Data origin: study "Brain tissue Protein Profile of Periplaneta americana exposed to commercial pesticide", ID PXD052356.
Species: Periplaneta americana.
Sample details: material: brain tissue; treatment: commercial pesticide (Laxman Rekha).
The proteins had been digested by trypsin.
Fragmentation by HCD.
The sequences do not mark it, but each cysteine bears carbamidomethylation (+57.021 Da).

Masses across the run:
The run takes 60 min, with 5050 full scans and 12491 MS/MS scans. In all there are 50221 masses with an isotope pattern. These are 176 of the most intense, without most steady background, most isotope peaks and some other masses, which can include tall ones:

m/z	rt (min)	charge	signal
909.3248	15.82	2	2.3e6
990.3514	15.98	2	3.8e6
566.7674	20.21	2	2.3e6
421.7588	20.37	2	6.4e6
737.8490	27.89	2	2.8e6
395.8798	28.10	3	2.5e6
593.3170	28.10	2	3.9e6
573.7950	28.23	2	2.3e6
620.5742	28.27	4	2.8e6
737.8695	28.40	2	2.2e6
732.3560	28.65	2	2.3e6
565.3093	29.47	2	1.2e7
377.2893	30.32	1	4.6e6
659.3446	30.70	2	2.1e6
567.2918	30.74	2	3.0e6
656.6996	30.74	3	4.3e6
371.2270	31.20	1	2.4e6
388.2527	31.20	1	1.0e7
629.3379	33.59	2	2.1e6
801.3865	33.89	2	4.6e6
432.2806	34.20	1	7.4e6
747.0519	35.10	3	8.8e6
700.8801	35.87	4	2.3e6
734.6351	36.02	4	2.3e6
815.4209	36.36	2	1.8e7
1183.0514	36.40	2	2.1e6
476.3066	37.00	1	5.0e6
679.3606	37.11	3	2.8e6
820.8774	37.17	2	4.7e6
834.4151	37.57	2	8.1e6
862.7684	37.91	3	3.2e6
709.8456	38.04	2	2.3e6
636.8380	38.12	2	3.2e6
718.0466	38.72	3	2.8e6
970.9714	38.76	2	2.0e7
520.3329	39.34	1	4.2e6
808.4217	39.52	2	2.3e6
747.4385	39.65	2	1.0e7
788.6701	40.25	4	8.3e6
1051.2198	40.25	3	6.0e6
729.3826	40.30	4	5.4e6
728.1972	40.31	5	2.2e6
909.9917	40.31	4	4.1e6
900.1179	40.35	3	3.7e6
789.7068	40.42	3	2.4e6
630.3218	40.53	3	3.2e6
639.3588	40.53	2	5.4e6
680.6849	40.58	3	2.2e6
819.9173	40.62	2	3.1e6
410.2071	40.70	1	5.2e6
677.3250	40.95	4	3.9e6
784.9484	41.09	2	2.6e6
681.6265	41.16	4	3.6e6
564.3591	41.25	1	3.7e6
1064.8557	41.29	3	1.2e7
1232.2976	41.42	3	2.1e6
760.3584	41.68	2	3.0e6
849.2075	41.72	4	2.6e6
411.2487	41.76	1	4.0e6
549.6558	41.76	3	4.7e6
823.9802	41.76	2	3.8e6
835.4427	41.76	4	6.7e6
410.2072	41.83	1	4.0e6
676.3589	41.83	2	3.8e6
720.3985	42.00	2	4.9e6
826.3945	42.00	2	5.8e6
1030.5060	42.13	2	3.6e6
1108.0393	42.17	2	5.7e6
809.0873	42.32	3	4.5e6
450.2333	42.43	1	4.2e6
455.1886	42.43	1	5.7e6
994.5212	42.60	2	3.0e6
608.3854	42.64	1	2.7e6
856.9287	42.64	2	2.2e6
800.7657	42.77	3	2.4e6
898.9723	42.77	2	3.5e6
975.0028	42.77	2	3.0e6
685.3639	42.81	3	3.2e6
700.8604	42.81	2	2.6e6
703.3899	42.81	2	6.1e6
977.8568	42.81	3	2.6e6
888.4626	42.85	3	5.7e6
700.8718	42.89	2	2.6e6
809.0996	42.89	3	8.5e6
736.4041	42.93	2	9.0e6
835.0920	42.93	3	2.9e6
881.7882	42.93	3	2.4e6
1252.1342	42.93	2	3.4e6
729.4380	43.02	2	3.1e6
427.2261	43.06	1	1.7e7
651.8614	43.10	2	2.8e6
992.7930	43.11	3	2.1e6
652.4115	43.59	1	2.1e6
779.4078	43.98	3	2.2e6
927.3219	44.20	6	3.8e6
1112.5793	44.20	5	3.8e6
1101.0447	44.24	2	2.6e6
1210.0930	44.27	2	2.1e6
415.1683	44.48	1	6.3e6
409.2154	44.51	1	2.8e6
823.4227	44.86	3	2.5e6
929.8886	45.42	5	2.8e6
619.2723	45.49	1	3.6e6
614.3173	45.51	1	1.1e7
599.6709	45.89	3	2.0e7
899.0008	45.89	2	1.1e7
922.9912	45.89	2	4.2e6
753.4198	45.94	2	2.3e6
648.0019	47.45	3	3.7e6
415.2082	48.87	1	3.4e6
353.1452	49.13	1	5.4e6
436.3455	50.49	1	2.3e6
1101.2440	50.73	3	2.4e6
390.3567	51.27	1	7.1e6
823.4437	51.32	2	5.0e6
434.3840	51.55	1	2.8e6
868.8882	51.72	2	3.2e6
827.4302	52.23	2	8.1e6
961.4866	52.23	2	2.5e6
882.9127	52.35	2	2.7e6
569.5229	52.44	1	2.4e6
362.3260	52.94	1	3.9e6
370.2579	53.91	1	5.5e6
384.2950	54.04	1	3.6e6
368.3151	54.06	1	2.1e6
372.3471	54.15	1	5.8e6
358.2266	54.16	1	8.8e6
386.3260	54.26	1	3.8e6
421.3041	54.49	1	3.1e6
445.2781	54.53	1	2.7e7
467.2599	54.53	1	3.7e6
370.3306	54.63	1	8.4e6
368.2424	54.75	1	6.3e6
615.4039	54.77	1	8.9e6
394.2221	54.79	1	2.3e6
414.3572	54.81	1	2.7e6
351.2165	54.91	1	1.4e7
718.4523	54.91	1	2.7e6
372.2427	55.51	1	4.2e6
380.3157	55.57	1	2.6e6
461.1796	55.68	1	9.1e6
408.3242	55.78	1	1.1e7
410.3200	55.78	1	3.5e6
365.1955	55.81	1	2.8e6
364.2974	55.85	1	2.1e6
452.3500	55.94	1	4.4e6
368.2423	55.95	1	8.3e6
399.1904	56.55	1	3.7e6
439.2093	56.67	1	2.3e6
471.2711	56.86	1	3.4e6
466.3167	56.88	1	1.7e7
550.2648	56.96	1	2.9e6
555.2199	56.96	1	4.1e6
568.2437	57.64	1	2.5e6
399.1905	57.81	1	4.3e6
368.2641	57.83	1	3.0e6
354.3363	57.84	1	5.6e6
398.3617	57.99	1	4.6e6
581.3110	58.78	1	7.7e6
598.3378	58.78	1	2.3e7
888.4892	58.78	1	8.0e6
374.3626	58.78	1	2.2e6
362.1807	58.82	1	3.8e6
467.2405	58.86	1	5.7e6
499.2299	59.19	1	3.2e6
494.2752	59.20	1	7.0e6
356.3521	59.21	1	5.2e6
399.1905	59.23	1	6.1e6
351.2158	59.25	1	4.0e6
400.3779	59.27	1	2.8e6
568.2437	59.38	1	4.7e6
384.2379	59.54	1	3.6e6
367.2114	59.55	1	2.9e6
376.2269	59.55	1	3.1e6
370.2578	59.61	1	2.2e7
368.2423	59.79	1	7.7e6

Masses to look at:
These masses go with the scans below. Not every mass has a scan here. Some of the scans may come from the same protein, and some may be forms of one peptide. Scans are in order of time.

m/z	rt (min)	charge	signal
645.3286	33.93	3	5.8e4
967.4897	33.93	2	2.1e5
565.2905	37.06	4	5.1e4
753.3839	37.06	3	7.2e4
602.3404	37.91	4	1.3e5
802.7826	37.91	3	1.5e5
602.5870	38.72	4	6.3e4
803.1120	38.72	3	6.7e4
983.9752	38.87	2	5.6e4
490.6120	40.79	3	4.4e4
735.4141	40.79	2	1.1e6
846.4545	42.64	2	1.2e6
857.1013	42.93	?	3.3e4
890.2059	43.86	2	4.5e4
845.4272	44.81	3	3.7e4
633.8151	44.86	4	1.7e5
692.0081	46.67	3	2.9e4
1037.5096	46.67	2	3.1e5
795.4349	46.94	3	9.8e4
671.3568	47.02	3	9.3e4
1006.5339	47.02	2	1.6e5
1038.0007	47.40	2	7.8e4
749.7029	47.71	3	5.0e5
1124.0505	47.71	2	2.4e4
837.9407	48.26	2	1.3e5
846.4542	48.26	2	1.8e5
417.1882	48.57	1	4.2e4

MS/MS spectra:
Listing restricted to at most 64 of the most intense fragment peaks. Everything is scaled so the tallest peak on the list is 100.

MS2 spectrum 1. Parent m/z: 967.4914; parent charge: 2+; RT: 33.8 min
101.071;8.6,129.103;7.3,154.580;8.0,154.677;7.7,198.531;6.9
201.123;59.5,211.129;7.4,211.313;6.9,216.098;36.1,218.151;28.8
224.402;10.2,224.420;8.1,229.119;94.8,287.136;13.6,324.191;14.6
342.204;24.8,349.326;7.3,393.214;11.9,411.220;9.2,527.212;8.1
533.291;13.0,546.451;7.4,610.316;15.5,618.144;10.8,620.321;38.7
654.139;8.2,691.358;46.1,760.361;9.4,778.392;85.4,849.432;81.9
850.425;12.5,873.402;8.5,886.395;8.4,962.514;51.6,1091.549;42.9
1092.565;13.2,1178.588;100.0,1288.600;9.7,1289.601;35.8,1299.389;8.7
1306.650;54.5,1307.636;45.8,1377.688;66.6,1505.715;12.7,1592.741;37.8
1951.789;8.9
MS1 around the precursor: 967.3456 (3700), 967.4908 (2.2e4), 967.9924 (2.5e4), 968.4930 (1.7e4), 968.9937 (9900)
Plausible peptides:
#1 EVLSQAQSELASASTDVAK | 0.99
Assignments: y2 = 218.15; y5 = 533.29; y6 = 620.32; y7 = 691.36; y8 = 778.39; y9 = 849.43; y10 = 962.51; y11 = 1091.55; y12 = 1178.59; y13 = 1306.65; y14 = 1377.69; y15 = 1505.72; b2 = 229.12; b3 = 342.20; y1-H2O = 129.10; y13-NH3 = 1289.60; b3-H2O = 324.19; b4-H2O = 411.22; b6-H2O = 610.32; a2 = 201.12; int. SQ = 216.10; int. SQA = 287.14; imm(Q) = 101.07

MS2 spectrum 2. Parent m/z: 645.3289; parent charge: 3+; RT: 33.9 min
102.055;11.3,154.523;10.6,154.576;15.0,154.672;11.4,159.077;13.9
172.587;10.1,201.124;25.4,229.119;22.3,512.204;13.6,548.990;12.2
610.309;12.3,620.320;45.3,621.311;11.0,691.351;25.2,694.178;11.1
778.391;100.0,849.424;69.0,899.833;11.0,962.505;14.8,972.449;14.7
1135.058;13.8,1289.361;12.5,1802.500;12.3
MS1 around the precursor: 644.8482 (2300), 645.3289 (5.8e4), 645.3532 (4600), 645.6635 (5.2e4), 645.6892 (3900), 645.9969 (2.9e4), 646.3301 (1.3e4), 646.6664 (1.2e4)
Same neutral mass as scan 1, at another charge and at about the same time. The peaks in common include scan 1's b2, y6, y7, y8, y9 and y10.
Plausible peptides:
#1 EVLSQAQSELASASTDVAK | 0.90
Assignments: y6 = 620.32; y7 = 691.35; y8 = 778.39; y9 = 849.42; y10 = 962.51; b2 = 229.12; b9 = 972.45; b6-H2O = 610.31; a1 = 102.06; a2 = 201.12

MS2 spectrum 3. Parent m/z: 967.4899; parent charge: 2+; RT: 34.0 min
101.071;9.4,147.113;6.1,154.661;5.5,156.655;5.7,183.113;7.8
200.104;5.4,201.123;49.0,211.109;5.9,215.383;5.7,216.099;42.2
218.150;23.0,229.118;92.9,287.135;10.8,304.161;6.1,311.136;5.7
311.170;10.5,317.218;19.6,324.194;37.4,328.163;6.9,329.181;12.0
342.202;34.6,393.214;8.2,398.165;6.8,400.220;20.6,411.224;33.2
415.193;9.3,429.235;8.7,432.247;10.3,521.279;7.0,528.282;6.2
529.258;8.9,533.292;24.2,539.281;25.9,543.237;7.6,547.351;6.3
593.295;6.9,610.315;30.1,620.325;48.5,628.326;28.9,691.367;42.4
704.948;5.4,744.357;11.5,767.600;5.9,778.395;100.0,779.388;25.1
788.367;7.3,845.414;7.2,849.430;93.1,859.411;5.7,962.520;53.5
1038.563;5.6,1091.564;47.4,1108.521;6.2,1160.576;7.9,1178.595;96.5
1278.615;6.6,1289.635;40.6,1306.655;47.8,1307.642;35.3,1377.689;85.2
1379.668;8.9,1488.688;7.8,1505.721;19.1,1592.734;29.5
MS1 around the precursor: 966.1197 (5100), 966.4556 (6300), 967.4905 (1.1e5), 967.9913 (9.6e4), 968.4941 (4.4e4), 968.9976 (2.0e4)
The same neutral mass as scan 2, at another charge and at about the same time. Shared peaks include scan 2's b2, y6, y7, y8, y9 and y10.
Plausible peptides:
#1 EVLSQAQSELASASTDVAK | 0.99
Assignments: y1 = 147.11; y2 = 218.15; y3 = 317.22; y4 = 432.25; y5 = 533.29; y6 = 620.33; y7 = 691.37; y8 = 778.40; y9 = 849.43; y10 = 962.52; y11 = 1091.56; y12 = 1178.60; y13 = 1306.66; y14 = 1377.69; y15 = 1505.72; b2 = 229.12; b3 = 342.20; b4 = 429.24; b6 = 628.33; y12-H2O = 1160.58; y13-NH3 = 1289.64; y16-NH3 2+ = 788.37; b2-H2O = 211.11; b3-H2O = 324.19; b4-H2O = 411.22; b5-H2O = 539.28; b6-H2O = 610.32; a2 = 201.12; int. QA = 200.10; int. SQ = 216.10; int. SQA = 287.14; int. LSQ-H2O = 311.17; int. QAQ = 328.16; int. LSQ = 329.18; int. LSQA = 400.22; int. SQAQ = 415.19; imm(Q) = 101.07

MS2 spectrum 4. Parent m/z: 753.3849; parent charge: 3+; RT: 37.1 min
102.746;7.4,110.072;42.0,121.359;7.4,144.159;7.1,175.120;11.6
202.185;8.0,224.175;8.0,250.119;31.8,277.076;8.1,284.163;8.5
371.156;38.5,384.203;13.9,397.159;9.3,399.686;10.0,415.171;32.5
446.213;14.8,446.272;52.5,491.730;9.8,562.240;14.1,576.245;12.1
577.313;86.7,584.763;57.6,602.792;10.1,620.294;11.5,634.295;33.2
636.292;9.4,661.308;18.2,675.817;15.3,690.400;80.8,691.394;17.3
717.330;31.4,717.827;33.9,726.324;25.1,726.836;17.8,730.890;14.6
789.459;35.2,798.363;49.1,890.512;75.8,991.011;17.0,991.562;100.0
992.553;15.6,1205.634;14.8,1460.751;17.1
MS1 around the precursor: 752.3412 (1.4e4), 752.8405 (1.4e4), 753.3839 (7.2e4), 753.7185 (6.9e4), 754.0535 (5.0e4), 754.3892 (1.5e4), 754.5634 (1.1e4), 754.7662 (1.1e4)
Plausible peptides:
#1 NYHFVHPSADVTTVIMGTIR | 0.99
Assignments: y1 = 175.12; y4 = 446.27; y5 = 577.31; y6 = 690.40; y7 = 789.46; y8 = 890.51; y9 = 991.56; y11 = 1205.63; y14 2+ = 730.89; y18 2+ = 991.01; b3 = 415.17; b4 = 562.24; b5 = 661.31; b6 = 798.36; b6 2+ = 399.69; b8 2+ = 491.73; b10 2+ = 584.76; b11 2+ = 634.30; b3-H2O = 397.16; b10-NH3 2+ = 576.25; b12-H2O 2+ = 675.82; b13-NH3 2+ = 726.84; a2 = 250.12; int. PSAD = 371.16; int. HFV = 384.20; imm(H) = 110.07

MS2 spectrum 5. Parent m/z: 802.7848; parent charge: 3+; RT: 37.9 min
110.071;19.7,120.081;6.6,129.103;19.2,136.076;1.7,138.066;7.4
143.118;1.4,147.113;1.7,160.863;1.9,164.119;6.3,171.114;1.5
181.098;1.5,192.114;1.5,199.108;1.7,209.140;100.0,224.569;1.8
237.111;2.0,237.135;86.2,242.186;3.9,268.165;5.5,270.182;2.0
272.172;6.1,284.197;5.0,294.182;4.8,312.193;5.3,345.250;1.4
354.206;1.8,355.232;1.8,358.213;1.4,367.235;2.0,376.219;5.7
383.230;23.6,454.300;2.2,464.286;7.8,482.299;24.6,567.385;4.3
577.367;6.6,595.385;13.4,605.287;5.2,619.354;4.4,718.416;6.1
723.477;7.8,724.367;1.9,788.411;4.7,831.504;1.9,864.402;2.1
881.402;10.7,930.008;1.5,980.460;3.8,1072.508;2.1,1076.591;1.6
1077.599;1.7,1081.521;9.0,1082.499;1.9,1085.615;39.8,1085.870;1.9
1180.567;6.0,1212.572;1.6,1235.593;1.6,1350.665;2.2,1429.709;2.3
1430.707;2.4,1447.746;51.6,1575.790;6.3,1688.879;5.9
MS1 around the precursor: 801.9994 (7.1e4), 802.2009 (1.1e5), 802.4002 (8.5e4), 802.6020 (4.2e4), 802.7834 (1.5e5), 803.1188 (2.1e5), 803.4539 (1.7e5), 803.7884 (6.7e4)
Plausible peptides:
#1 HVPTLAVLKPGIVTVFENDGTAK | 0.99
Assignments: y1 = 147.11; y4 = 376.22; y6 = 605.29; y8 = 881.40; y9 = 980.46; y10 = 1081.52; y11 = 1180.57; y13 = 1350.67; y14 = 1447.75; y14 2+ = 724.37; y15 2+ = 788.41; y18 2+ = 930.01; y21 2+ = 1085.62; b2 = 237.14; b6 = 619.35; b7 = 718.42; b8 = 831.50; y1-H2O = 129.10; y4-H2O = 358.21; y14-H2O = 1429.71; y14-NH3 = 1430.71; y21-H2O 2+ = 1076.59; a2 = 209.14; int. AV-CO = 143.12; int. AV = 171.11; int. PT-H2O = 181.10; int. PT = 199.11; int. LK = 242.19; int. PGI = 268.17; int. GIV = 270.18; int. LAV = 284.20; int. PTL-H2O = 294.18; int. PTL = 312.19; int. PGIV = 367.24; int. PTLA = 383.23; int. PTLAV = 482.30; imm(H) = 110.07; imm(F) = 120.08

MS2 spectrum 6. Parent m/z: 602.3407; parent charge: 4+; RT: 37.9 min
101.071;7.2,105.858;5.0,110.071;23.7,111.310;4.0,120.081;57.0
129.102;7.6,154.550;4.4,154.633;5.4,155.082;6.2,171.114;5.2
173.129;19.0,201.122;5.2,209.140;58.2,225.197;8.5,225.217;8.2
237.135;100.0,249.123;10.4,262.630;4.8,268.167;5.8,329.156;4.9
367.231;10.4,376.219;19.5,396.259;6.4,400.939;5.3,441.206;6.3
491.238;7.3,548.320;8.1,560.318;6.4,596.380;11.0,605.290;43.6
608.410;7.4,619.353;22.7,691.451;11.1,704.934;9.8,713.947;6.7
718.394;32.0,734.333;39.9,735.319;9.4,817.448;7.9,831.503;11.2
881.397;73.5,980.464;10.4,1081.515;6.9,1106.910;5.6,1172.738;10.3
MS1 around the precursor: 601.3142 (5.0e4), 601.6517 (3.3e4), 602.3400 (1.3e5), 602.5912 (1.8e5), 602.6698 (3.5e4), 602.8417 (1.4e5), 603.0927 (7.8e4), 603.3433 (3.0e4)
The same neutral mass as scan 5, at another charge and at about the same time. Shared peaks include scan 5's b2, b6, b8, y4, y6, y8, y9 and y10.
Plausible peptides:
#1 HVPTLAVLKPGIVTVFENDGTAK | 0.99
Assignments: y4 = 376.22; y5 = 491.24; y6 = 605.29; y7 = 734.33; y8 = 881.40; y8 2+ = 441.21; y9 = 980.46; y10 = 1081.52; b2 = 237.14; b5 = 548.32; b6 = 619.35; b8 = 831.50; b14 2+ = 713.95; y1-H2O = 129.10; y2-NH3 = 201.12; b14-H2O 2+ = 704.93; a2 = 209.14; int. PG = 155.08; int. AV = 171.11; int. PGI = 268.17; int. PGIV = 367.23; int. LKPG = 396.26; imm(H) = 110.07; imm(F) = 120.08

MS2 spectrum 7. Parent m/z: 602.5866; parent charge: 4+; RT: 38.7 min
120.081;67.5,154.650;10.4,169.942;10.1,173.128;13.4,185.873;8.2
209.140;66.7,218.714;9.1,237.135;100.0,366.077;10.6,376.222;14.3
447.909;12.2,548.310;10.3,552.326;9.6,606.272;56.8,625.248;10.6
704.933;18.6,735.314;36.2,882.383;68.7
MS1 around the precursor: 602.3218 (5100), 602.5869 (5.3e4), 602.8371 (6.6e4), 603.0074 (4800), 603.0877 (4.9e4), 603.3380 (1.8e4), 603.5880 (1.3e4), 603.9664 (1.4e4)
Against scan 6, the neutral mass is about 0.98 Da heavier. Recurring here: that scan's b2 and y4. Shifted by that mass: scan 6's y6 to 606.27, y7 to 735.31, y8 to 882.38.
Plausible peptides:
#1 HVPTLAVLKPGIVTVFEN(+0.98)DGTAK | 0.85
Assignments: y4 = 376.22; y6 = 606.27; y7 = 735.31; y8 = 882.38; b2 = 237.14; b14-H2O 2+ = 704.93; a2 = 209.14; imm(F) = 120.08

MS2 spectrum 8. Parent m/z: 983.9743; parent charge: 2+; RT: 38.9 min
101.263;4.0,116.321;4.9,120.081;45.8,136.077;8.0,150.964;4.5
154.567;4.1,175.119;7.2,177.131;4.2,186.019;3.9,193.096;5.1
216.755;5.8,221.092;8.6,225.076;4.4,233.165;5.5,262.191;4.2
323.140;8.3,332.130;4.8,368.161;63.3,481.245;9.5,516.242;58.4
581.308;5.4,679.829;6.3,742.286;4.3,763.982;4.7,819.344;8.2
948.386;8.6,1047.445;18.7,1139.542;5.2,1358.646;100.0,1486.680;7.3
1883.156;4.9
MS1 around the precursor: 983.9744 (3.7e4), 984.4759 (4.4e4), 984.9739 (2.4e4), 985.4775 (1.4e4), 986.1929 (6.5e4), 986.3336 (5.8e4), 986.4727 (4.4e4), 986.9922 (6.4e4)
Plausible peptides:
#1 GYFIQPTIVESTDPEDR | 0.99
Assignments: y1 = 175.12; y4 = 516.24; y7 = 819.34; y8 = 948.39; y12 = 1358.65; y12 2+ = 679.83; b2 = 221.09; b3 = 368.16; b4 = 481.25; a2 = 193.10; imm(F) = 120.08; imm(Y) = 136.08

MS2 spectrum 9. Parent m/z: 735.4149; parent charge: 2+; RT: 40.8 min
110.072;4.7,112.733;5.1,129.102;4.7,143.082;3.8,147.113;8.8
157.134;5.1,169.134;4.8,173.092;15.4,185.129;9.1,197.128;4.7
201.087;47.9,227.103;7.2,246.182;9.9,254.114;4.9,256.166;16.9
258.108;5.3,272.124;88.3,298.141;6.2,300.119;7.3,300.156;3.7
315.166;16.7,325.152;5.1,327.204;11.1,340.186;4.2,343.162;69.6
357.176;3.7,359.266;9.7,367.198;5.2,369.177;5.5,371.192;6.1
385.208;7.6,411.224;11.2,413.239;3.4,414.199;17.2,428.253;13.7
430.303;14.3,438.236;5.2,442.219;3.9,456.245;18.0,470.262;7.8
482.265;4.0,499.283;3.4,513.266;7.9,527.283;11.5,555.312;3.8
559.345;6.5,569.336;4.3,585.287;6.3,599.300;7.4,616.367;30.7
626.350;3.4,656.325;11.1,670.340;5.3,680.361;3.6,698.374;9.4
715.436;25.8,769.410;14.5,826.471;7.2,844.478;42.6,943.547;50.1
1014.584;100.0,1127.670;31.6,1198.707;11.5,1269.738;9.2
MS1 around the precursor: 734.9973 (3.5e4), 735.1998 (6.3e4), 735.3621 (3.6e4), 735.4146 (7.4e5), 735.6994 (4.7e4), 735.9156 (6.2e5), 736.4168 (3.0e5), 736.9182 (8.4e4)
Plausible peptides:
#1 AEAAIAVEVGEALVK | 0.99
Assignments: y1 = 147.11; y2 = 246.18; y3 = 359.27; y4 = 430.30; y5 = 559.35; y6 = 616.37; y7 = 715.44; y8 = 844.48; y9 = 943.55; y10 = 1014.58; y11 = 1127.67; y12 = 1198.71; y13 = 1269.74; b2 = 201.09; b3 = 272.12; b4 = 343.16; b5 = 456.25; b6 = 527.28; b7 = 626.35; y1-H2O = 129.10; y8-H2O = 826.47; y10-NH3 2+ = 499.28; b3-H2O = 254.11; b4-H2O = 325.15; b5-H2O = 438.24; a2 = 173.09; a4 = 315.17; a5 = 428.25; int. AA = 143.08; int. AI-CO = 157.13; int. AI = 185.13; int. AAI = 256.17; int. GEA = 258.11; int. AVE = 300.16; int. AAIA = 327.20; int. VGEA = 357.18; int. GEAL = 371.19; int. EAAI = 385.21; int. IAVE = 413.24

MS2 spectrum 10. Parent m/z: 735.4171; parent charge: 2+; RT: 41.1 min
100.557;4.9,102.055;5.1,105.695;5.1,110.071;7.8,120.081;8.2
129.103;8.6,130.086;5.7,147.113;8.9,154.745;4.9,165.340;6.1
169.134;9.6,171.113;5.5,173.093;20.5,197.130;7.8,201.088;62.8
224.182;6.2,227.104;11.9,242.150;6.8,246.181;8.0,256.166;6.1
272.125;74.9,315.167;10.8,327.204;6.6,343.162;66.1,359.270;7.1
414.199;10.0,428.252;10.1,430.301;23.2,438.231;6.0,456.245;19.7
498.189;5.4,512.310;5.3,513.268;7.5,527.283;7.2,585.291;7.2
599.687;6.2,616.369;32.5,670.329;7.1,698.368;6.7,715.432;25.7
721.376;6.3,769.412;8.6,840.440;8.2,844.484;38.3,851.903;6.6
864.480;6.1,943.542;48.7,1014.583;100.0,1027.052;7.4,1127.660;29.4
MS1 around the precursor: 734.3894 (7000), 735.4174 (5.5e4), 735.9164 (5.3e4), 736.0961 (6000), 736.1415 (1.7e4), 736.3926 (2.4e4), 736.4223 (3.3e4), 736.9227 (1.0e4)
Same precursor as scan 9 and at about the same time. Shared peaks include that scan's y3, y4, y6, y7, y8, y9, y10 and y11.
Plausible peptides:
#1 AEAAIAVEVGEALVK | 0.99
Assignments: y1 = 147.11; y2 = 246.18; y3 = 359.27; y4 = 430.30; y6 = 616.37; y7 = 715.43; y8 = 844.48; y9 = 943.54; y10 = 1014.58; y11 = 1127.66; b2 = 201.09; b3 = 272.13; b4 = 343.16; b5 = 456.25; b6 = 527.28; y1-H2O = 129.10; y1-NH3 = 130.09; b5-H2O = 438.23; a2 = 173.09; a4 = 315.17; a5 = 428.25; int. AV = 171.11; int. AAI = 256.17; int. AAIA = 327.20; imm(E) = 102.06

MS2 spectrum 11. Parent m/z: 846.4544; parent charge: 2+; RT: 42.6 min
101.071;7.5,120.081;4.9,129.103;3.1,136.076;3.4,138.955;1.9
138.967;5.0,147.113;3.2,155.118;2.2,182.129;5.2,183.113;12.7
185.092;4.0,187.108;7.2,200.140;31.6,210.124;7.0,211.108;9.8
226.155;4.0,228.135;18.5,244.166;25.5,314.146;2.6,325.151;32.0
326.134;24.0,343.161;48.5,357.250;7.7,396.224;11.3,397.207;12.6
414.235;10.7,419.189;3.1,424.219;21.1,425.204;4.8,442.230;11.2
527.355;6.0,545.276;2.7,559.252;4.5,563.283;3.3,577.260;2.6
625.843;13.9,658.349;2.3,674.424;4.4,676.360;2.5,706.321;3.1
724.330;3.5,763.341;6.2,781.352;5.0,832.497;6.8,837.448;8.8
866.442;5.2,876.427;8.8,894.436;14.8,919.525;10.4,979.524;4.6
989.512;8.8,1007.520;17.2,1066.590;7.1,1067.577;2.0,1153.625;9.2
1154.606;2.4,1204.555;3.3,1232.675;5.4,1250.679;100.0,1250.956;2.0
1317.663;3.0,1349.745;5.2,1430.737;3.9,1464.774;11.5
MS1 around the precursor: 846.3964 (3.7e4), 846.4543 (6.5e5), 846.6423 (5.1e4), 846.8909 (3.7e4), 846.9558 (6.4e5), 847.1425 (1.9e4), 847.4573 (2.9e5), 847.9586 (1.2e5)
Plausible peptides:
#1 QVDVPSFSGTFGILPK | 0.99
Assignments: y1 = 147.11; y2 = 244.17; y3 = 357.25; y5 = 527.36; y6 = 674.42; y8 = 832.50; y9 = 919.53; y10 = 1066.59; y11 = 1153.63; y12 = 1250.68; y12 2+ = 625.84; y13 = 1349.75; y14 = 1464.77; b2 = 228.14; b3 = 343.16; b4 = 442.23; y1-H2O = 129.10; y2-H2O = 226.16; y12-H2O = 1232.68; b2-H2O = 210.12; b2-NH3 = 211.11; b3-H2O = 325.15; b3-NH3 = 326.13; b4-H2O = 424.22; b4-NH3 = 425.20; b12-H2O = 1204.56; b14-H2O = 1430.74; a1 = 101.07; a2 = 200.14; a4 = 414.24; precursor-H2O 2+ = 837.45; int. PS = 185.09; int. PSFS = 419.19; int. PSFSGT = 577.26; imm(F) = 120.08

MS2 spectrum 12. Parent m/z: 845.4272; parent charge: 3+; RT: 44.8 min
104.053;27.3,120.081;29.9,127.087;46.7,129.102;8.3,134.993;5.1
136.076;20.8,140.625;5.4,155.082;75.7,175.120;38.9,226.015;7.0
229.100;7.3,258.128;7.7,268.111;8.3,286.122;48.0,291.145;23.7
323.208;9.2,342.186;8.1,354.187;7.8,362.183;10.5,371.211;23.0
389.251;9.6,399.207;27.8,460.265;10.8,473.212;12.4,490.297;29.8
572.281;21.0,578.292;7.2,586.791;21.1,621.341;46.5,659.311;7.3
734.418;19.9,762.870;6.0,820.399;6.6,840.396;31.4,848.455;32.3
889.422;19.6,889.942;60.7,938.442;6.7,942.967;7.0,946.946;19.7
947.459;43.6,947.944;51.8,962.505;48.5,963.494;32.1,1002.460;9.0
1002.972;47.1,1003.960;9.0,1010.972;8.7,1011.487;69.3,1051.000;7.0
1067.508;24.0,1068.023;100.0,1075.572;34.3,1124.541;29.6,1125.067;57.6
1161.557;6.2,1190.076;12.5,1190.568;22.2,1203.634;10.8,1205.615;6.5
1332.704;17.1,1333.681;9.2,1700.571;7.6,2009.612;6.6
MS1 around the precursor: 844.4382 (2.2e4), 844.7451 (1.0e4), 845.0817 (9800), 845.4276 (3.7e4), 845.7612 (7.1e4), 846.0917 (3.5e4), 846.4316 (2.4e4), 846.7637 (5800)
Plausible peptides:
#1 GPMLLQDVMFLDELAHFDRER selected as M+2 | 0.70
#2 GPMLLQ(+0.98)DVMFLDELAHFDRER selected as M+1 | 0.20
Either deamidation, or the instrument picked a heavier isotope.
Assignments (top candidate): y1 = 175.12; y3 = 460.27; y9 2+ = 586.79; y14 2+ = 889.42; y15 2+ = 946.95; y16 2+ = 1010.97; y17 2+ = 1067.51; b2 = 155.08; b3 = 286.12; b4 = 399.21; y9-NH3 2+ = 578.29; y15-NH3 2+ = 938.44; y16-NH3 2+ = 1002.46; b3-H2O = 268.11; a2 = 127.09; a3 = 258.13; a4 = 371.21; int. PML = 342.19; imm(M) = 104.05; imm(F) = 120.08

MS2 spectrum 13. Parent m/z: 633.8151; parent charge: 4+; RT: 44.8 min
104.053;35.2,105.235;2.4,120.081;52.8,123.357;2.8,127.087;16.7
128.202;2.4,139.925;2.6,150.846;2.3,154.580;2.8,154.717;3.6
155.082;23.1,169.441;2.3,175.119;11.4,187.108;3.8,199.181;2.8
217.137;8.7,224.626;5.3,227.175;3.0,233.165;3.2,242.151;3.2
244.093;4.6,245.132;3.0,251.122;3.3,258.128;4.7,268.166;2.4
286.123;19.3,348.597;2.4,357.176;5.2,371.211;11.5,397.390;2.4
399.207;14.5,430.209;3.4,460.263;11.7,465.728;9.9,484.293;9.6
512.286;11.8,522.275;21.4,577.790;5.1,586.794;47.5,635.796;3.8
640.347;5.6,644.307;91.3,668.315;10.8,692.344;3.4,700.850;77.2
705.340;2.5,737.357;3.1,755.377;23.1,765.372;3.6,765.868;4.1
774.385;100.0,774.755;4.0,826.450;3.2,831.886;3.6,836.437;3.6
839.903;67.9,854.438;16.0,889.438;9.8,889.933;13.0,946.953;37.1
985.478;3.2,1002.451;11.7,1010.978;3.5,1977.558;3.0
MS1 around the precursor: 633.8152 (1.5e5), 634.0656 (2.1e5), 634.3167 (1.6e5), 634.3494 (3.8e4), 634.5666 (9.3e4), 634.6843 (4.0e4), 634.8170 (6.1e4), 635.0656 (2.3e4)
Plausible peptides:
#1 GPMLLQDVMFLDELAHFDRER | 0.99
Assignments: y1 = 175.12; y3 = 460.26; y6 2+ = 430.21; y7 2+ = 465.73; y8 2+ = 522.28; y9 2+ = 586.79; y10 2+ = 644.31; y11 2+ = 700.85; y12 2+ = 774.39; y13 2+ = 839.90; y14 2+ = 889.44; y15 2+ = 946.95; y16 2+ = 1010.98; b2 = 155.08; b3 = 286.12; b4 = 399.21; b5 = 512.29; b6 = 640.35; b7 = 755.38; b8 = 854.44; b9 = 985.48; y5-NH3 = 705.34; y9-H2O 2+ = 577.79; y10-NH3 2+ = 635.80; y11-NH3 2+ = 692.34; y12-H2O 2+ = 765.37; y12-NH3 2+ = 765.87; b7-H2O = 737.36; b8-H2O = 836.44; a2 = 127.09; a3 = 258.13; a4 = 371.21; a5 = 484.29; a8 = 826.45; int. LL-CO = 199.18; int. ML-CO = 217.14; int. LL = 227.18; int. LQ = 242.15; int. QD = 244.09; int. ML = 245.13; int. LQD = 357.18; imm(M) = 104.05; imm(F) = 120.08; y14 2+ 13C = 889.93

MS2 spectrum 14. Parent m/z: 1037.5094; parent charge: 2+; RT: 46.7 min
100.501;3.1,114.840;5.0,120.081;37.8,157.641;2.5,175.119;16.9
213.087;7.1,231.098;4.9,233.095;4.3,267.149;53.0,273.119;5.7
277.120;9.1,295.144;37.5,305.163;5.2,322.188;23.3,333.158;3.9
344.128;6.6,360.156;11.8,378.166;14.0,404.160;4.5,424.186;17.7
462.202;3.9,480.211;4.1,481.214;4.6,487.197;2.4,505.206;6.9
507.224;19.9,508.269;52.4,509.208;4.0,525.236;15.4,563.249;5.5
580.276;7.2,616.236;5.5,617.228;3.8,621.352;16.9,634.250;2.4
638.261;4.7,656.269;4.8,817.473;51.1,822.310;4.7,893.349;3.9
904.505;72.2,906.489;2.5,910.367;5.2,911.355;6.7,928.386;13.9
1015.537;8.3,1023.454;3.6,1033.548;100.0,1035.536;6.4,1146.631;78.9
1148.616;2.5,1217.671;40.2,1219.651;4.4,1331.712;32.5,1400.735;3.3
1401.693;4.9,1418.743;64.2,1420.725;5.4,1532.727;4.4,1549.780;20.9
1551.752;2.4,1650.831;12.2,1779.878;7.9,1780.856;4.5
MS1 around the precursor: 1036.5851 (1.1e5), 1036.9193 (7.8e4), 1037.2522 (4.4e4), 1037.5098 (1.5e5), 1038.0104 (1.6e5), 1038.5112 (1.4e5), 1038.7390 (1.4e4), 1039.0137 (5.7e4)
Plausible peptides:
#1 FFETMSNAIESPVIWFR | 0.99
Assignments: y1 = 175.12; y2 = 322.19; y3 = 508.27; y4 = 621.35; y6 = 817.47; y7 = 904.51; y8 = 1033.55; y9 = 1146.63; y10 = 1217.67; y11 = 1331.71; y12 = 1418.74; y13 = 1549.78; y14 = 1650.83; y15 = 1779.88; b2 = 295.14; b3 = 424.19; b4 = 525.24; b5 = 656.27; b8 = 928.39; y2-NH3 = 305.16; y8-H2O = 1015.54; y12-H2O = 1400.74; b4-H2O = 507.22; b5-H2O = 638.26; b8-NH3 = 911.36; b9-H2O = 1023.45; a2 = 267.15; int. ET-H2O = 213.09; int. ET = 231.10; int. TM = 233.10; int. SNA = 273.12; int. FE = 277.12; int. FET-H2O = 360.16; int. FET = 378.17; int. MSNA = 404.16; int. FETM = 509.21; imm(F) = 120.08

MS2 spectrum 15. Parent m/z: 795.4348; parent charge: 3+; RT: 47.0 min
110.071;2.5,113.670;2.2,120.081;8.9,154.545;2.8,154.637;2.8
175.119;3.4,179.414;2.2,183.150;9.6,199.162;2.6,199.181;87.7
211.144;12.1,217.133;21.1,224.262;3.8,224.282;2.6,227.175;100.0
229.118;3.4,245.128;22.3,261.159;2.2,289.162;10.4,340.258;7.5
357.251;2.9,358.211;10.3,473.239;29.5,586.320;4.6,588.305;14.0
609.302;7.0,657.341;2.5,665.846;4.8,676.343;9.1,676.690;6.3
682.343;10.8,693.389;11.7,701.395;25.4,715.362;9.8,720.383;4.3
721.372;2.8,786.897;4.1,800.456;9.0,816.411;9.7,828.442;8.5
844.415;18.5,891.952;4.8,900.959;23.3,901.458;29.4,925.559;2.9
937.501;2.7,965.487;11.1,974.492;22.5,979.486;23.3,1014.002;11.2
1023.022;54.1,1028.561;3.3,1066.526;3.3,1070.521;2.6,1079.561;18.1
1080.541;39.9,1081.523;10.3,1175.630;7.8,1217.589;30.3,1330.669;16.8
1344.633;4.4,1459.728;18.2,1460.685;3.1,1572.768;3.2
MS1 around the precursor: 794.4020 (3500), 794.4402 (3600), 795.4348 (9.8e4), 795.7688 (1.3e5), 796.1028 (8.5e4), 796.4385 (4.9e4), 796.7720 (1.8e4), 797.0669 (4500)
Plausible peptides:
#1 LILPFLDIELHTYDLGIENR | 0.99
Assignments: y1 = 175.12; y2 = 289.16; y5 = 588.31; y6 = 701.40; y7 = 816.41; y8 = 979.49; y9 = 1080.54; y10 = 1217.59; y10 2+ = 609.30; y11 = 1330.67; y11 2+ = 665.85; y12 = 1459.73; y13 2+ = 786.90; y14 2+ = 844.42; y15 2+ = 900.96; y16 2+ = 974.49; y17 2+ = 1023.02; y18 2+ = 1079.56; b2 = 227.18; b3 = 340.26; b8 = 925.56; y15-H2O 2+ = 891.95; y16-H2O 2+ = 965.49; y17-H2O 2+ = 1014.00; a2 = 199.18; int. LP-CO = 183.15; int. LP = 211.14; int. PF-CO = 217.13; int. LD = 229.12; int. PF = 245.13; int. FL = 261.16; int. LPF = 358.21; int. PFLD = 473.24; int. PFLDI = 586.32; int. PFLDIE = 715.36; imm(H) = 110.07; imm(F) = 120.08; y15 2+ 13C = 901.46

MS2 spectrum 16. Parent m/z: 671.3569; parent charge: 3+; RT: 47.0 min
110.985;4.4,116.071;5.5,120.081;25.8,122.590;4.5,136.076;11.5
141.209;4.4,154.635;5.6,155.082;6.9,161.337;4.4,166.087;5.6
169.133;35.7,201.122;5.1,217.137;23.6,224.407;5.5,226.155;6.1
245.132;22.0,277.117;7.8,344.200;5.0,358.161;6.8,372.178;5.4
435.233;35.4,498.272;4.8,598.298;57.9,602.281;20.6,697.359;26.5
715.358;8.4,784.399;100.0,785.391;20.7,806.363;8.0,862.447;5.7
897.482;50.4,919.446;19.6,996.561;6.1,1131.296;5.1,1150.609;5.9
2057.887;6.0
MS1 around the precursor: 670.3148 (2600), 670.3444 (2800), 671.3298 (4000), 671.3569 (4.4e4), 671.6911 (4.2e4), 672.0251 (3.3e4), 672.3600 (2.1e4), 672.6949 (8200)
Plausible peptides:
#1 IMVEEIFGPVLSVYPYR | 0.99
Assignments: y3 = 435.23; y4 = 598.30; y5 = 697.36; y6 = 784.40; y7 = 897.48; y8 = 996.56; y10 = 1150.61; b2 = 245.13; b3 = 344.20; b5 = 602.28; b6 = 715.36; b7 = 862.45; b8 = 919.45; a2 = 217.14; int. GP = 155.08; int. LS = 201.12; int. VEE = 358.16; int. EEI = 372.18; imm(F) = 120.08; imm(Y) = 136.08

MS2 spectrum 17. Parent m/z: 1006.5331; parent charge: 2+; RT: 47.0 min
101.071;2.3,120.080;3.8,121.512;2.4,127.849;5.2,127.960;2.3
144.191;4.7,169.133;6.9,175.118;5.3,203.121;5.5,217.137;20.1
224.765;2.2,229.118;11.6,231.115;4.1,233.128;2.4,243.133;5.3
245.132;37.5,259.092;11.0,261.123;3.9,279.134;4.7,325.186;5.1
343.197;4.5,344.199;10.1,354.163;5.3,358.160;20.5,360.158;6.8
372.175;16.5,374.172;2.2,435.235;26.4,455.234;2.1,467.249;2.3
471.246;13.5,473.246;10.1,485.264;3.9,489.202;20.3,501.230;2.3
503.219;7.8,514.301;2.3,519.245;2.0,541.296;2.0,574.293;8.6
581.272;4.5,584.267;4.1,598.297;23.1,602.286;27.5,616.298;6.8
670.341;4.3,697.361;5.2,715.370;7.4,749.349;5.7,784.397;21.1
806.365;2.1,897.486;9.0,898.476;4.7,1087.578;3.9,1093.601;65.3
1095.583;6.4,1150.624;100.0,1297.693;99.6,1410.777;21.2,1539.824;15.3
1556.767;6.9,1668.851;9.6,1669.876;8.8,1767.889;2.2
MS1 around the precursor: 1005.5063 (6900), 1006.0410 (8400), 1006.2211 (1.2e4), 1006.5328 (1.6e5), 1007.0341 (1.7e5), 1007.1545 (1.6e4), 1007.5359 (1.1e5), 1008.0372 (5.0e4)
Same neutral mass as scan 16, in a different charge state and at about the same time. Recurring here: that scan's b5, b6, y3, y4, y5, y6, y7 and y10.
Plausible peptides:
#1 IMVEEIFGPVLSVYPYR | 0.99
Assignments: y1 = 175.12; y3 = 435.24; y4 = 598.30; y5 = 697.36; y6 = 784.40; y7 = 897.49; y9 = 1093.60; y10 = 1150.62; y11 = 1297.69; y12 = 1410.78; y13 = 1539.82; y14 = 1668.85; b2 = 245.13; b3 = 344.20; b4 = 473.25; b5 = 602.29; b6 = 715.37; y4-NH3 = 581.27; b4-H2O = 455.23; a2 = 217.14; a5 = 574.29; int. MV-CO = 203.12; int. VE = 229.12; int. MV = 231.12; int. YP-CO = 233.13; int. EI = 243.13; int. EE = 259.09; int. YP = 261.12; int. EEI-H2O = 354.16; int. VEE = 358.16; int. MVE = 360.16; int. EEI = 372.18; int. VEEI = 471.25; int. MVEE = 489.20; int. EEIF = 519.25; imm(F) = 120.08

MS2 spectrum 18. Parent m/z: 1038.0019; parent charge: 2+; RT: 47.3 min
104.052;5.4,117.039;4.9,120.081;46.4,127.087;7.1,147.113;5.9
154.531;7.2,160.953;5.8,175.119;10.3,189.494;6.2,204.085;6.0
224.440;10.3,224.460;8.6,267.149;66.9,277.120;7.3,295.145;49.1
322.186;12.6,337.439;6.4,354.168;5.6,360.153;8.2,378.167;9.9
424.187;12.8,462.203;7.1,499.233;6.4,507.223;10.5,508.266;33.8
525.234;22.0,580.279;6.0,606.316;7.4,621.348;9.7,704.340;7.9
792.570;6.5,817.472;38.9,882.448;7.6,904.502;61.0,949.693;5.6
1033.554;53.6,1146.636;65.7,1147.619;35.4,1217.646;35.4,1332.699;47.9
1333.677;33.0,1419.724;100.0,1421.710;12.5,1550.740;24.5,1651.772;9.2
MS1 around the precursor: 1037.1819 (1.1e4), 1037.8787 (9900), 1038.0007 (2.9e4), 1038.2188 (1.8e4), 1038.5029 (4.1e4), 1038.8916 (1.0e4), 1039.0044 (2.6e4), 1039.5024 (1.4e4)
Compared with scan 14, this peptide measures about 0.99 Da heavier. Recurring here: that scan's y2, y3, y4, y6, y7, y8, y9 and y10. Moved by the same mass: scan 14's y11 to 1332.70, y12 to 1419.72, y13 to 1550.74.
Plausible peptides:
#1 FFETMSN(+0.98)AIESPVIWFR | 0.99
Assignments: y1 = 175.12; y2 = 322.19; y3 = 508.27; y4 = 621.35; y6 = 817.47; y7 = 904.50; y8 = 1033.55; y9 = 1146.64; y10 = 1217.65; y11 = 1332.70; y12 = 1419.72; y13 = 1550.74; b2 = 295.15; b3 = 424.19; b4 = 525.23; b4-H2O = 507.22; a2 = 267.15; int. FE = 277.12; int. FET-H2O = 360.15; int. FET = 378.17; imm(M) = 104.05; imm(F) = 120.08

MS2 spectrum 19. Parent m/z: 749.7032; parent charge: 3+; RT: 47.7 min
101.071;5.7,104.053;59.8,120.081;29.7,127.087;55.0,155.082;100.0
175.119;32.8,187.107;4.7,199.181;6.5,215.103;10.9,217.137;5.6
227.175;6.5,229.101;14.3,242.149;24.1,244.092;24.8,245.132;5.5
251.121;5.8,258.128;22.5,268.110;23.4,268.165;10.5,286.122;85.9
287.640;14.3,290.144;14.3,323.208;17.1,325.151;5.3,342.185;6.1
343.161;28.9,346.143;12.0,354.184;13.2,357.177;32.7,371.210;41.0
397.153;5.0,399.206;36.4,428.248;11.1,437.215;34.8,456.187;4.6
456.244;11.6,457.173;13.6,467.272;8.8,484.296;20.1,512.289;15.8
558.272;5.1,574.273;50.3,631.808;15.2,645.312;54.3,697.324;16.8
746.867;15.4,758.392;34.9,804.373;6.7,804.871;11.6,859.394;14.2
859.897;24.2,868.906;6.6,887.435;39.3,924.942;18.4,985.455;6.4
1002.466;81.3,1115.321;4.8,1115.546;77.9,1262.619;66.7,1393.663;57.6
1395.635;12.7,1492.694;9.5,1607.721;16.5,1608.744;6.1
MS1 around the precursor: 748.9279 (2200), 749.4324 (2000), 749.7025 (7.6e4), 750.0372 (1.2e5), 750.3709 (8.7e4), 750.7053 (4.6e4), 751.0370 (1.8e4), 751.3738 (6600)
Compared with scan 13, this peptide measures about 285.14 Da lighter. Shared peaks include that scan's b2, b3, b4, b5 and y1. Shifted by that mass, divided by the ion's charge: that scan's y6 2+ to 287.64 (y4 2+ here), y11 2+ to 558.27 (y9 2+ here), y12 2+ to 631.81 (y10 2+ here), y13 2+ to 697.32 (y11 2+ here), y14 2+ to 746.87 (y12 2+ here).
Plausible peptides:
#1 GPMLLQDVMFLDELAHFDR | 0.99
Assignments: y1 = 175.12; y2 = 290.14; y3 = 437.22; y4 = 574.27; y4 2+ = 287.64; y5 = 645.31; y6 = 758.39; y7 = 887.44; y8 = 1002.47; y9 = 1115.55; y9 2+ = 558.27; y10 = 1262.62; y10 2+ = 631.81; y11 = 1393.66; y11 2+ = 697.32; y12 2+ = 746.87; y13 2+ = 804.37; y15 2+ = 924.94; b2 = 155.08; b3 = 286.12; b4 = 399.21; b5 = 512.29; y14-H2O 2+ = 859.39; y14-NH3 2+ = 859.90; b3-H2O = 268.11; a2 = 127.09; a3 = 258.13; a4 = 371.21; a5 = 484.30; int. DV-CO = 187.11; int. LL-CO = 199.18; int. DV = 215.10; int. ML-CO = 217.14; int. LL = 227.18; int. PM = 229.10; int. LQ = 242.15; int. QD = 244.09; int. ML = 245.13; int. PML = 342.19; int. QDV = 343.16; int. DVM = 346.14; int. LQD = 357.18; int. LQDV = 456.24; imm(Q) = 101.07; imm(M) = 104.05; imm(F) = 120.08; y13 2+ 13C = 804.87

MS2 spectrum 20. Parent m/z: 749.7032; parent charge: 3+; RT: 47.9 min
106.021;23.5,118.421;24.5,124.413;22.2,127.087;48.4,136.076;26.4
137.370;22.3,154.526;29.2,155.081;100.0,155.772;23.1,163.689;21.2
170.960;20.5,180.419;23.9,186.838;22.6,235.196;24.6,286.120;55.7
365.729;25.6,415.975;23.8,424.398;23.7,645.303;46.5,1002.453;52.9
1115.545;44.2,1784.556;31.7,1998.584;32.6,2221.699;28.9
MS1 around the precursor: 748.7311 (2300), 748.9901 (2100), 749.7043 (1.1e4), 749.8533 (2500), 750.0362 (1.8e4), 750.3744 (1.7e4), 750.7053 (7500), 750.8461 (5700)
The same precursor as scan 19 and at about the same time. Shared peaks include scan 19's b2, b3, y5, y8 and y9.
Plausible peptides:
#1 GPMLLQDVMFLDELAHFDR | 0.90
Assignments: y5 = 645.30; y8 = 1002.45; y9 = 1115.55; b2 = 155.08; b3 = 286.12; a2 = 127.09

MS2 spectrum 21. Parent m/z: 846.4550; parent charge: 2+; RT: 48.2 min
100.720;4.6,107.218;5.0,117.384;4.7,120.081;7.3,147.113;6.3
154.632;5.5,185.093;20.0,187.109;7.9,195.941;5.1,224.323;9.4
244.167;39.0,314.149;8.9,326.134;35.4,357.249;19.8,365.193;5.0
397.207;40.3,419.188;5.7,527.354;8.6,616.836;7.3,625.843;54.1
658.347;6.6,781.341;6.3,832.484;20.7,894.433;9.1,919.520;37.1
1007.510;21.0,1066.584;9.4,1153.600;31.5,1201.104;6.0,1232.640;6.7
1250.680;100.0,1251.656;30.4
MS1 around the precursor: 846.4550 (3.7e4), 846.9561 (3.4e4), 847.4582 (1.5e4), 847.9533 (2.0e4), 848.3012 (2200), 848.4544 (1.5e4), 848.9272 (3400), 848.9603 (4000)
The same precursor as scan 11, but 6 min later. Recurring here: scan 11's y2, y3, y5, y8, y9, y10, y12 and y12 2+.
Plausible peptides:
#1 QVDVPSFSGTFGILPK | 0.99
Assignments: y1 = 147.11; y2 = 244.17; y3 = 357.25; y5 = 527.35; y8 = 832.48; y9 = 919.52; y10 = 1066.58; y12 = 1250.68; y12 2+ = 625.84; y12-H2O 2+ = 616.84; b3-NH3 = 326.13; int. PS = 185.09; imm(F) = 120.08

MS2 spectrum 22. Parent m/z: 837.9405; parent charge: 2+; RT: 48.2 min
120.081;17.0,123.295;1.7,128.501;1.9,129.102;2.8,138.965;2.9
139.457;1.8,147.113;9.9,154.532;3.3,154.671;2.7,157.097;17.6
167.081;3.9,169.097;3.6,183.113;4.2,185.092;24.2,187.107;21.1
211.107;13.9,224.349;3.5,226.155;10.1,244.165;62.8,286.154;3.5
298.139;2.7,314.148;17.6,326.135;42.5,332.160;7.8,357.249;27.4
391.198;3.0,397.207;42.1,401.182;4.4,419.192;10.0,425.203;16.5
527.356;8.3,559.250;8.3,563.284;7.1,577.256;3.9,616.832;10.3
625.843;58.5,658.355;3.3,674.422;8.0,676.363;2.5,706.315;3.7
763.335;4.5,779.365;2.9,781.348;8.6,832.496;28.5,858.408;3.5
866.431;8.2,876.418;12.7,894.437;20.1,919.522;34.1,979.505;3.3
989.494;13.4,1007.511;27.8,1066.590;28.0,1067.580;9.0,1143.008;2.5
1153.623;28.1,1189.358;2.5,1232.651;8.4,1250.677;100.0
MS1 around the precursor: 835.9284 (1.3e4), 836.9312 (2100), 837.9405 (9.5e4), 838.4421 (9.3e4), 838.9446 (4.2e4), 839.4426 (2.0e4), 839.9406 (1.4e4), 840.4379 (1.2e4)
Relative to scan 11, this peptide measures about 17.03 Da lighter. Recurring here: scan 11's y5, y6, y8, y9, y10, y11, y12 and y12 2+. Moved by the same mass: scan 11's b2 to 211.11, b3 to 326.14, b4 to 425.20.
Plausible peptides:
#1 (-17.03)-QVDVPSFSGTFGILPK | 0.99
Assignments: y1 = 147.11; y2 = 244.17; y3 = 357.25; y5 = 527.36; y6 = 674.42; y8 = 832.50; y9 = 919.52; y10 = 1066.59; y11 = 1153.62; y12 = 1250.68; y12 2+ = 625.84; b2 = 211.11; b3 = 326.14; b4 = 425.20; y1-H2O = 129.10; y2-H2O = 226.16; y12-H2O 2+ = 616.83; a2 = 183.11; a3 = 298.14; a4 = 397.21; int. PS-CO = 157.10; int. PS-H2O = 167.08; int. PS = 185.09; int. PSF-H2O = 314.15; int. PSF = 332.16; int. PSFS = 419.19; imm(F) = 120.08

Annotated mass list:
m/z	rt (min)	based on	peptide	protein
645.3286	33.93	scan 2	EVLSQAQSELASASTDVAK	ATP synthase F1 complex delta/epsilon subunit N-terminal domain-containing protein (A0ABQ8SZ93)
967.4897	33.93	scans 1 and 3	EVLSQAQSELASASTDVAK	ATP synthase F1 complex delta/epsilon subunit N-terminal domain-containing protein (A0ABQ8SZ93)
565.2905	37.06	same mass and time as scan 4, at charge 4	NYHFVHPSADVTTVIMGTIR	ALDH4A1
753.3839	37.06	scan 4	NYHFVHPSADVTTVIMGTIR	ALDH4A1
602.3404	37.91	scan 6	HVPTLAVLKPGIVTVFENDGTAK	ATP synthase F1 complex delta/epsilon subunit N-terminal domain-containing protein (A0ABQ8SZ93)
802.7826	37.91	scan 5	HVPTLAVLKPGIVTVFENDGTAK	ATP synthase F1 complex delta/epsilon subunit N-terminal domain-containing protein (A0ABQ8SZ93)
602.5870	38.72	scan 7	HVPTLAVLKPGIVTVFEN(+0.98)DGTAK	ATP synthase F1 complex delta/epsilon subunit N-terminal domain-containing protein (A0ABQ8SZ93)
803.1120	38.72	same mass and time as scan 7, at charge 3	HVPTLAVLKPGIVTVFEN(+0.98)DGTAK	ATP synthase F1 complex delta/epsilon subunit N-terminal domain-containing protein (A0ABQ8SZ93)
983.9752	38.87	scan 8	GYFIQPTIVESTDPEDR	ALDH4A1
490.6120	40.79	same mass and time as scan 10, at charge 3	AEAAIAVEVGEALVK	ATP synthase F1 complex delta/epsilon subunit N-terminal domain-containing protein (A0ABQ8SZ93)
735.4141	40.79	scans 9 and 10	AEAAIAVEVGEALVK	ATP synthase F1 complex delta/epsilon subunit N-terminal domain-containing protein (A0ABQ8SZ93)
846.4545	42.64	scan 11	QVDVPSFSGTFGILPK	ATP synthase F1 complex delta/epsilon subunit N-terminal domain-containing protein (A0ABQ8SZ93)
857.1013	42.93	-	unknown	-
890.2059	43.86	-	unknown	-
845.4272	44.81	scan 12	GPMLLQDVMFLDELAHFDRER selected as M+2 (uncertain)	Catalase core domain-containing protein (A0ABQ8SQP0)
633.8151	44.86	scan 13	GPMLLQDVMFLDELAHFDRER	Catalase core domain-containing protein (A0ABQ8SQP0)
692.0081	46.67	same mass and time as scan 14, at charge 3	FFETMSNAIESPVIWFR	NADH dehydrogenase [ubiquinone] 1 beta subcomplex subunit 10 (A0ABQ8TDM9)
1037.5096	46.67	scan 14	FFETMSNAIESPVIWFR	NADH dehydrogenase [ubiquinone] 1 beta subcomplex subunit 10 (A0ABQ8TDM9)
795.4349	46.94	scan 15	LILPFLDIELHTYDLGIENR	IDH1
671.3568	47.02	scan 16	IMVEEIFGPVLSVYPYR	ALDH4A1
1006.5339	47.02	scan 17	IMVEEIFGPVLSVYPYR	ALDH4A1
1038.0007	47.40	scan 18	FFETMSN(+0.98)AIESPVIWFR	NADH dehydrogenase [ubiquinone] 1 beta subcomplex subunit 10 (A0ABQ8TDM9)
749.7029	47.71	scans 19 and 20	GPMLLQDVMFLDELAHFDR	Catalase core domain-containing protein (A0ABQ8SQP0)
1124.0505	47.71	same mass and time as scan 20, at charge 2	GPMLLQDVMFLDELAHFDR	Catalase core domain-containing protein (A0ABQ8SQP0)
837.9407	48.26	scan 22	(-17.03)-QVDVPSFSGTFGILPK	ATP synthase F1 complex delta/epsilon subunit N-terminal domain-containing protein (A0ABQ8SZ93)
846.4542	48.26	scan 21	QVDVPSFSGTFGILPK	ATP synthase F1 complex delta/epsilon subunit N-terminal domain-containing protein (A0ABQ8SZ93)
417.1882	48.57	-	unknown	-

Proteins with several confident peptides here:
- Scans 1, 2, 3, 5, 6, 7, 9, 10, 11, 21 and 22: 4 peptides of ATP synthase F1 complex delta/epsilon subunit N-terminal domain-containing protein (ANN_15058, A0ABQ8SZ93). These scans cover residues 29-67 and 104-137 of its 140 residues.
- Scans 4, 8, 16 and 17: 3 peptides of L-glutamate gamma-semialdehyde dehydrogenase (ALDH4A1, A0ABQ8T054). These scans cover residues 112-131 and 218-251 of its 356 residues.
- Scans 12, 13, 19 and 20: 2 peptides of Catalase core domain-containing protein (ANN_16542, A0ABQ8SQP0). These scans cover residues 59-79 of its 138 residues.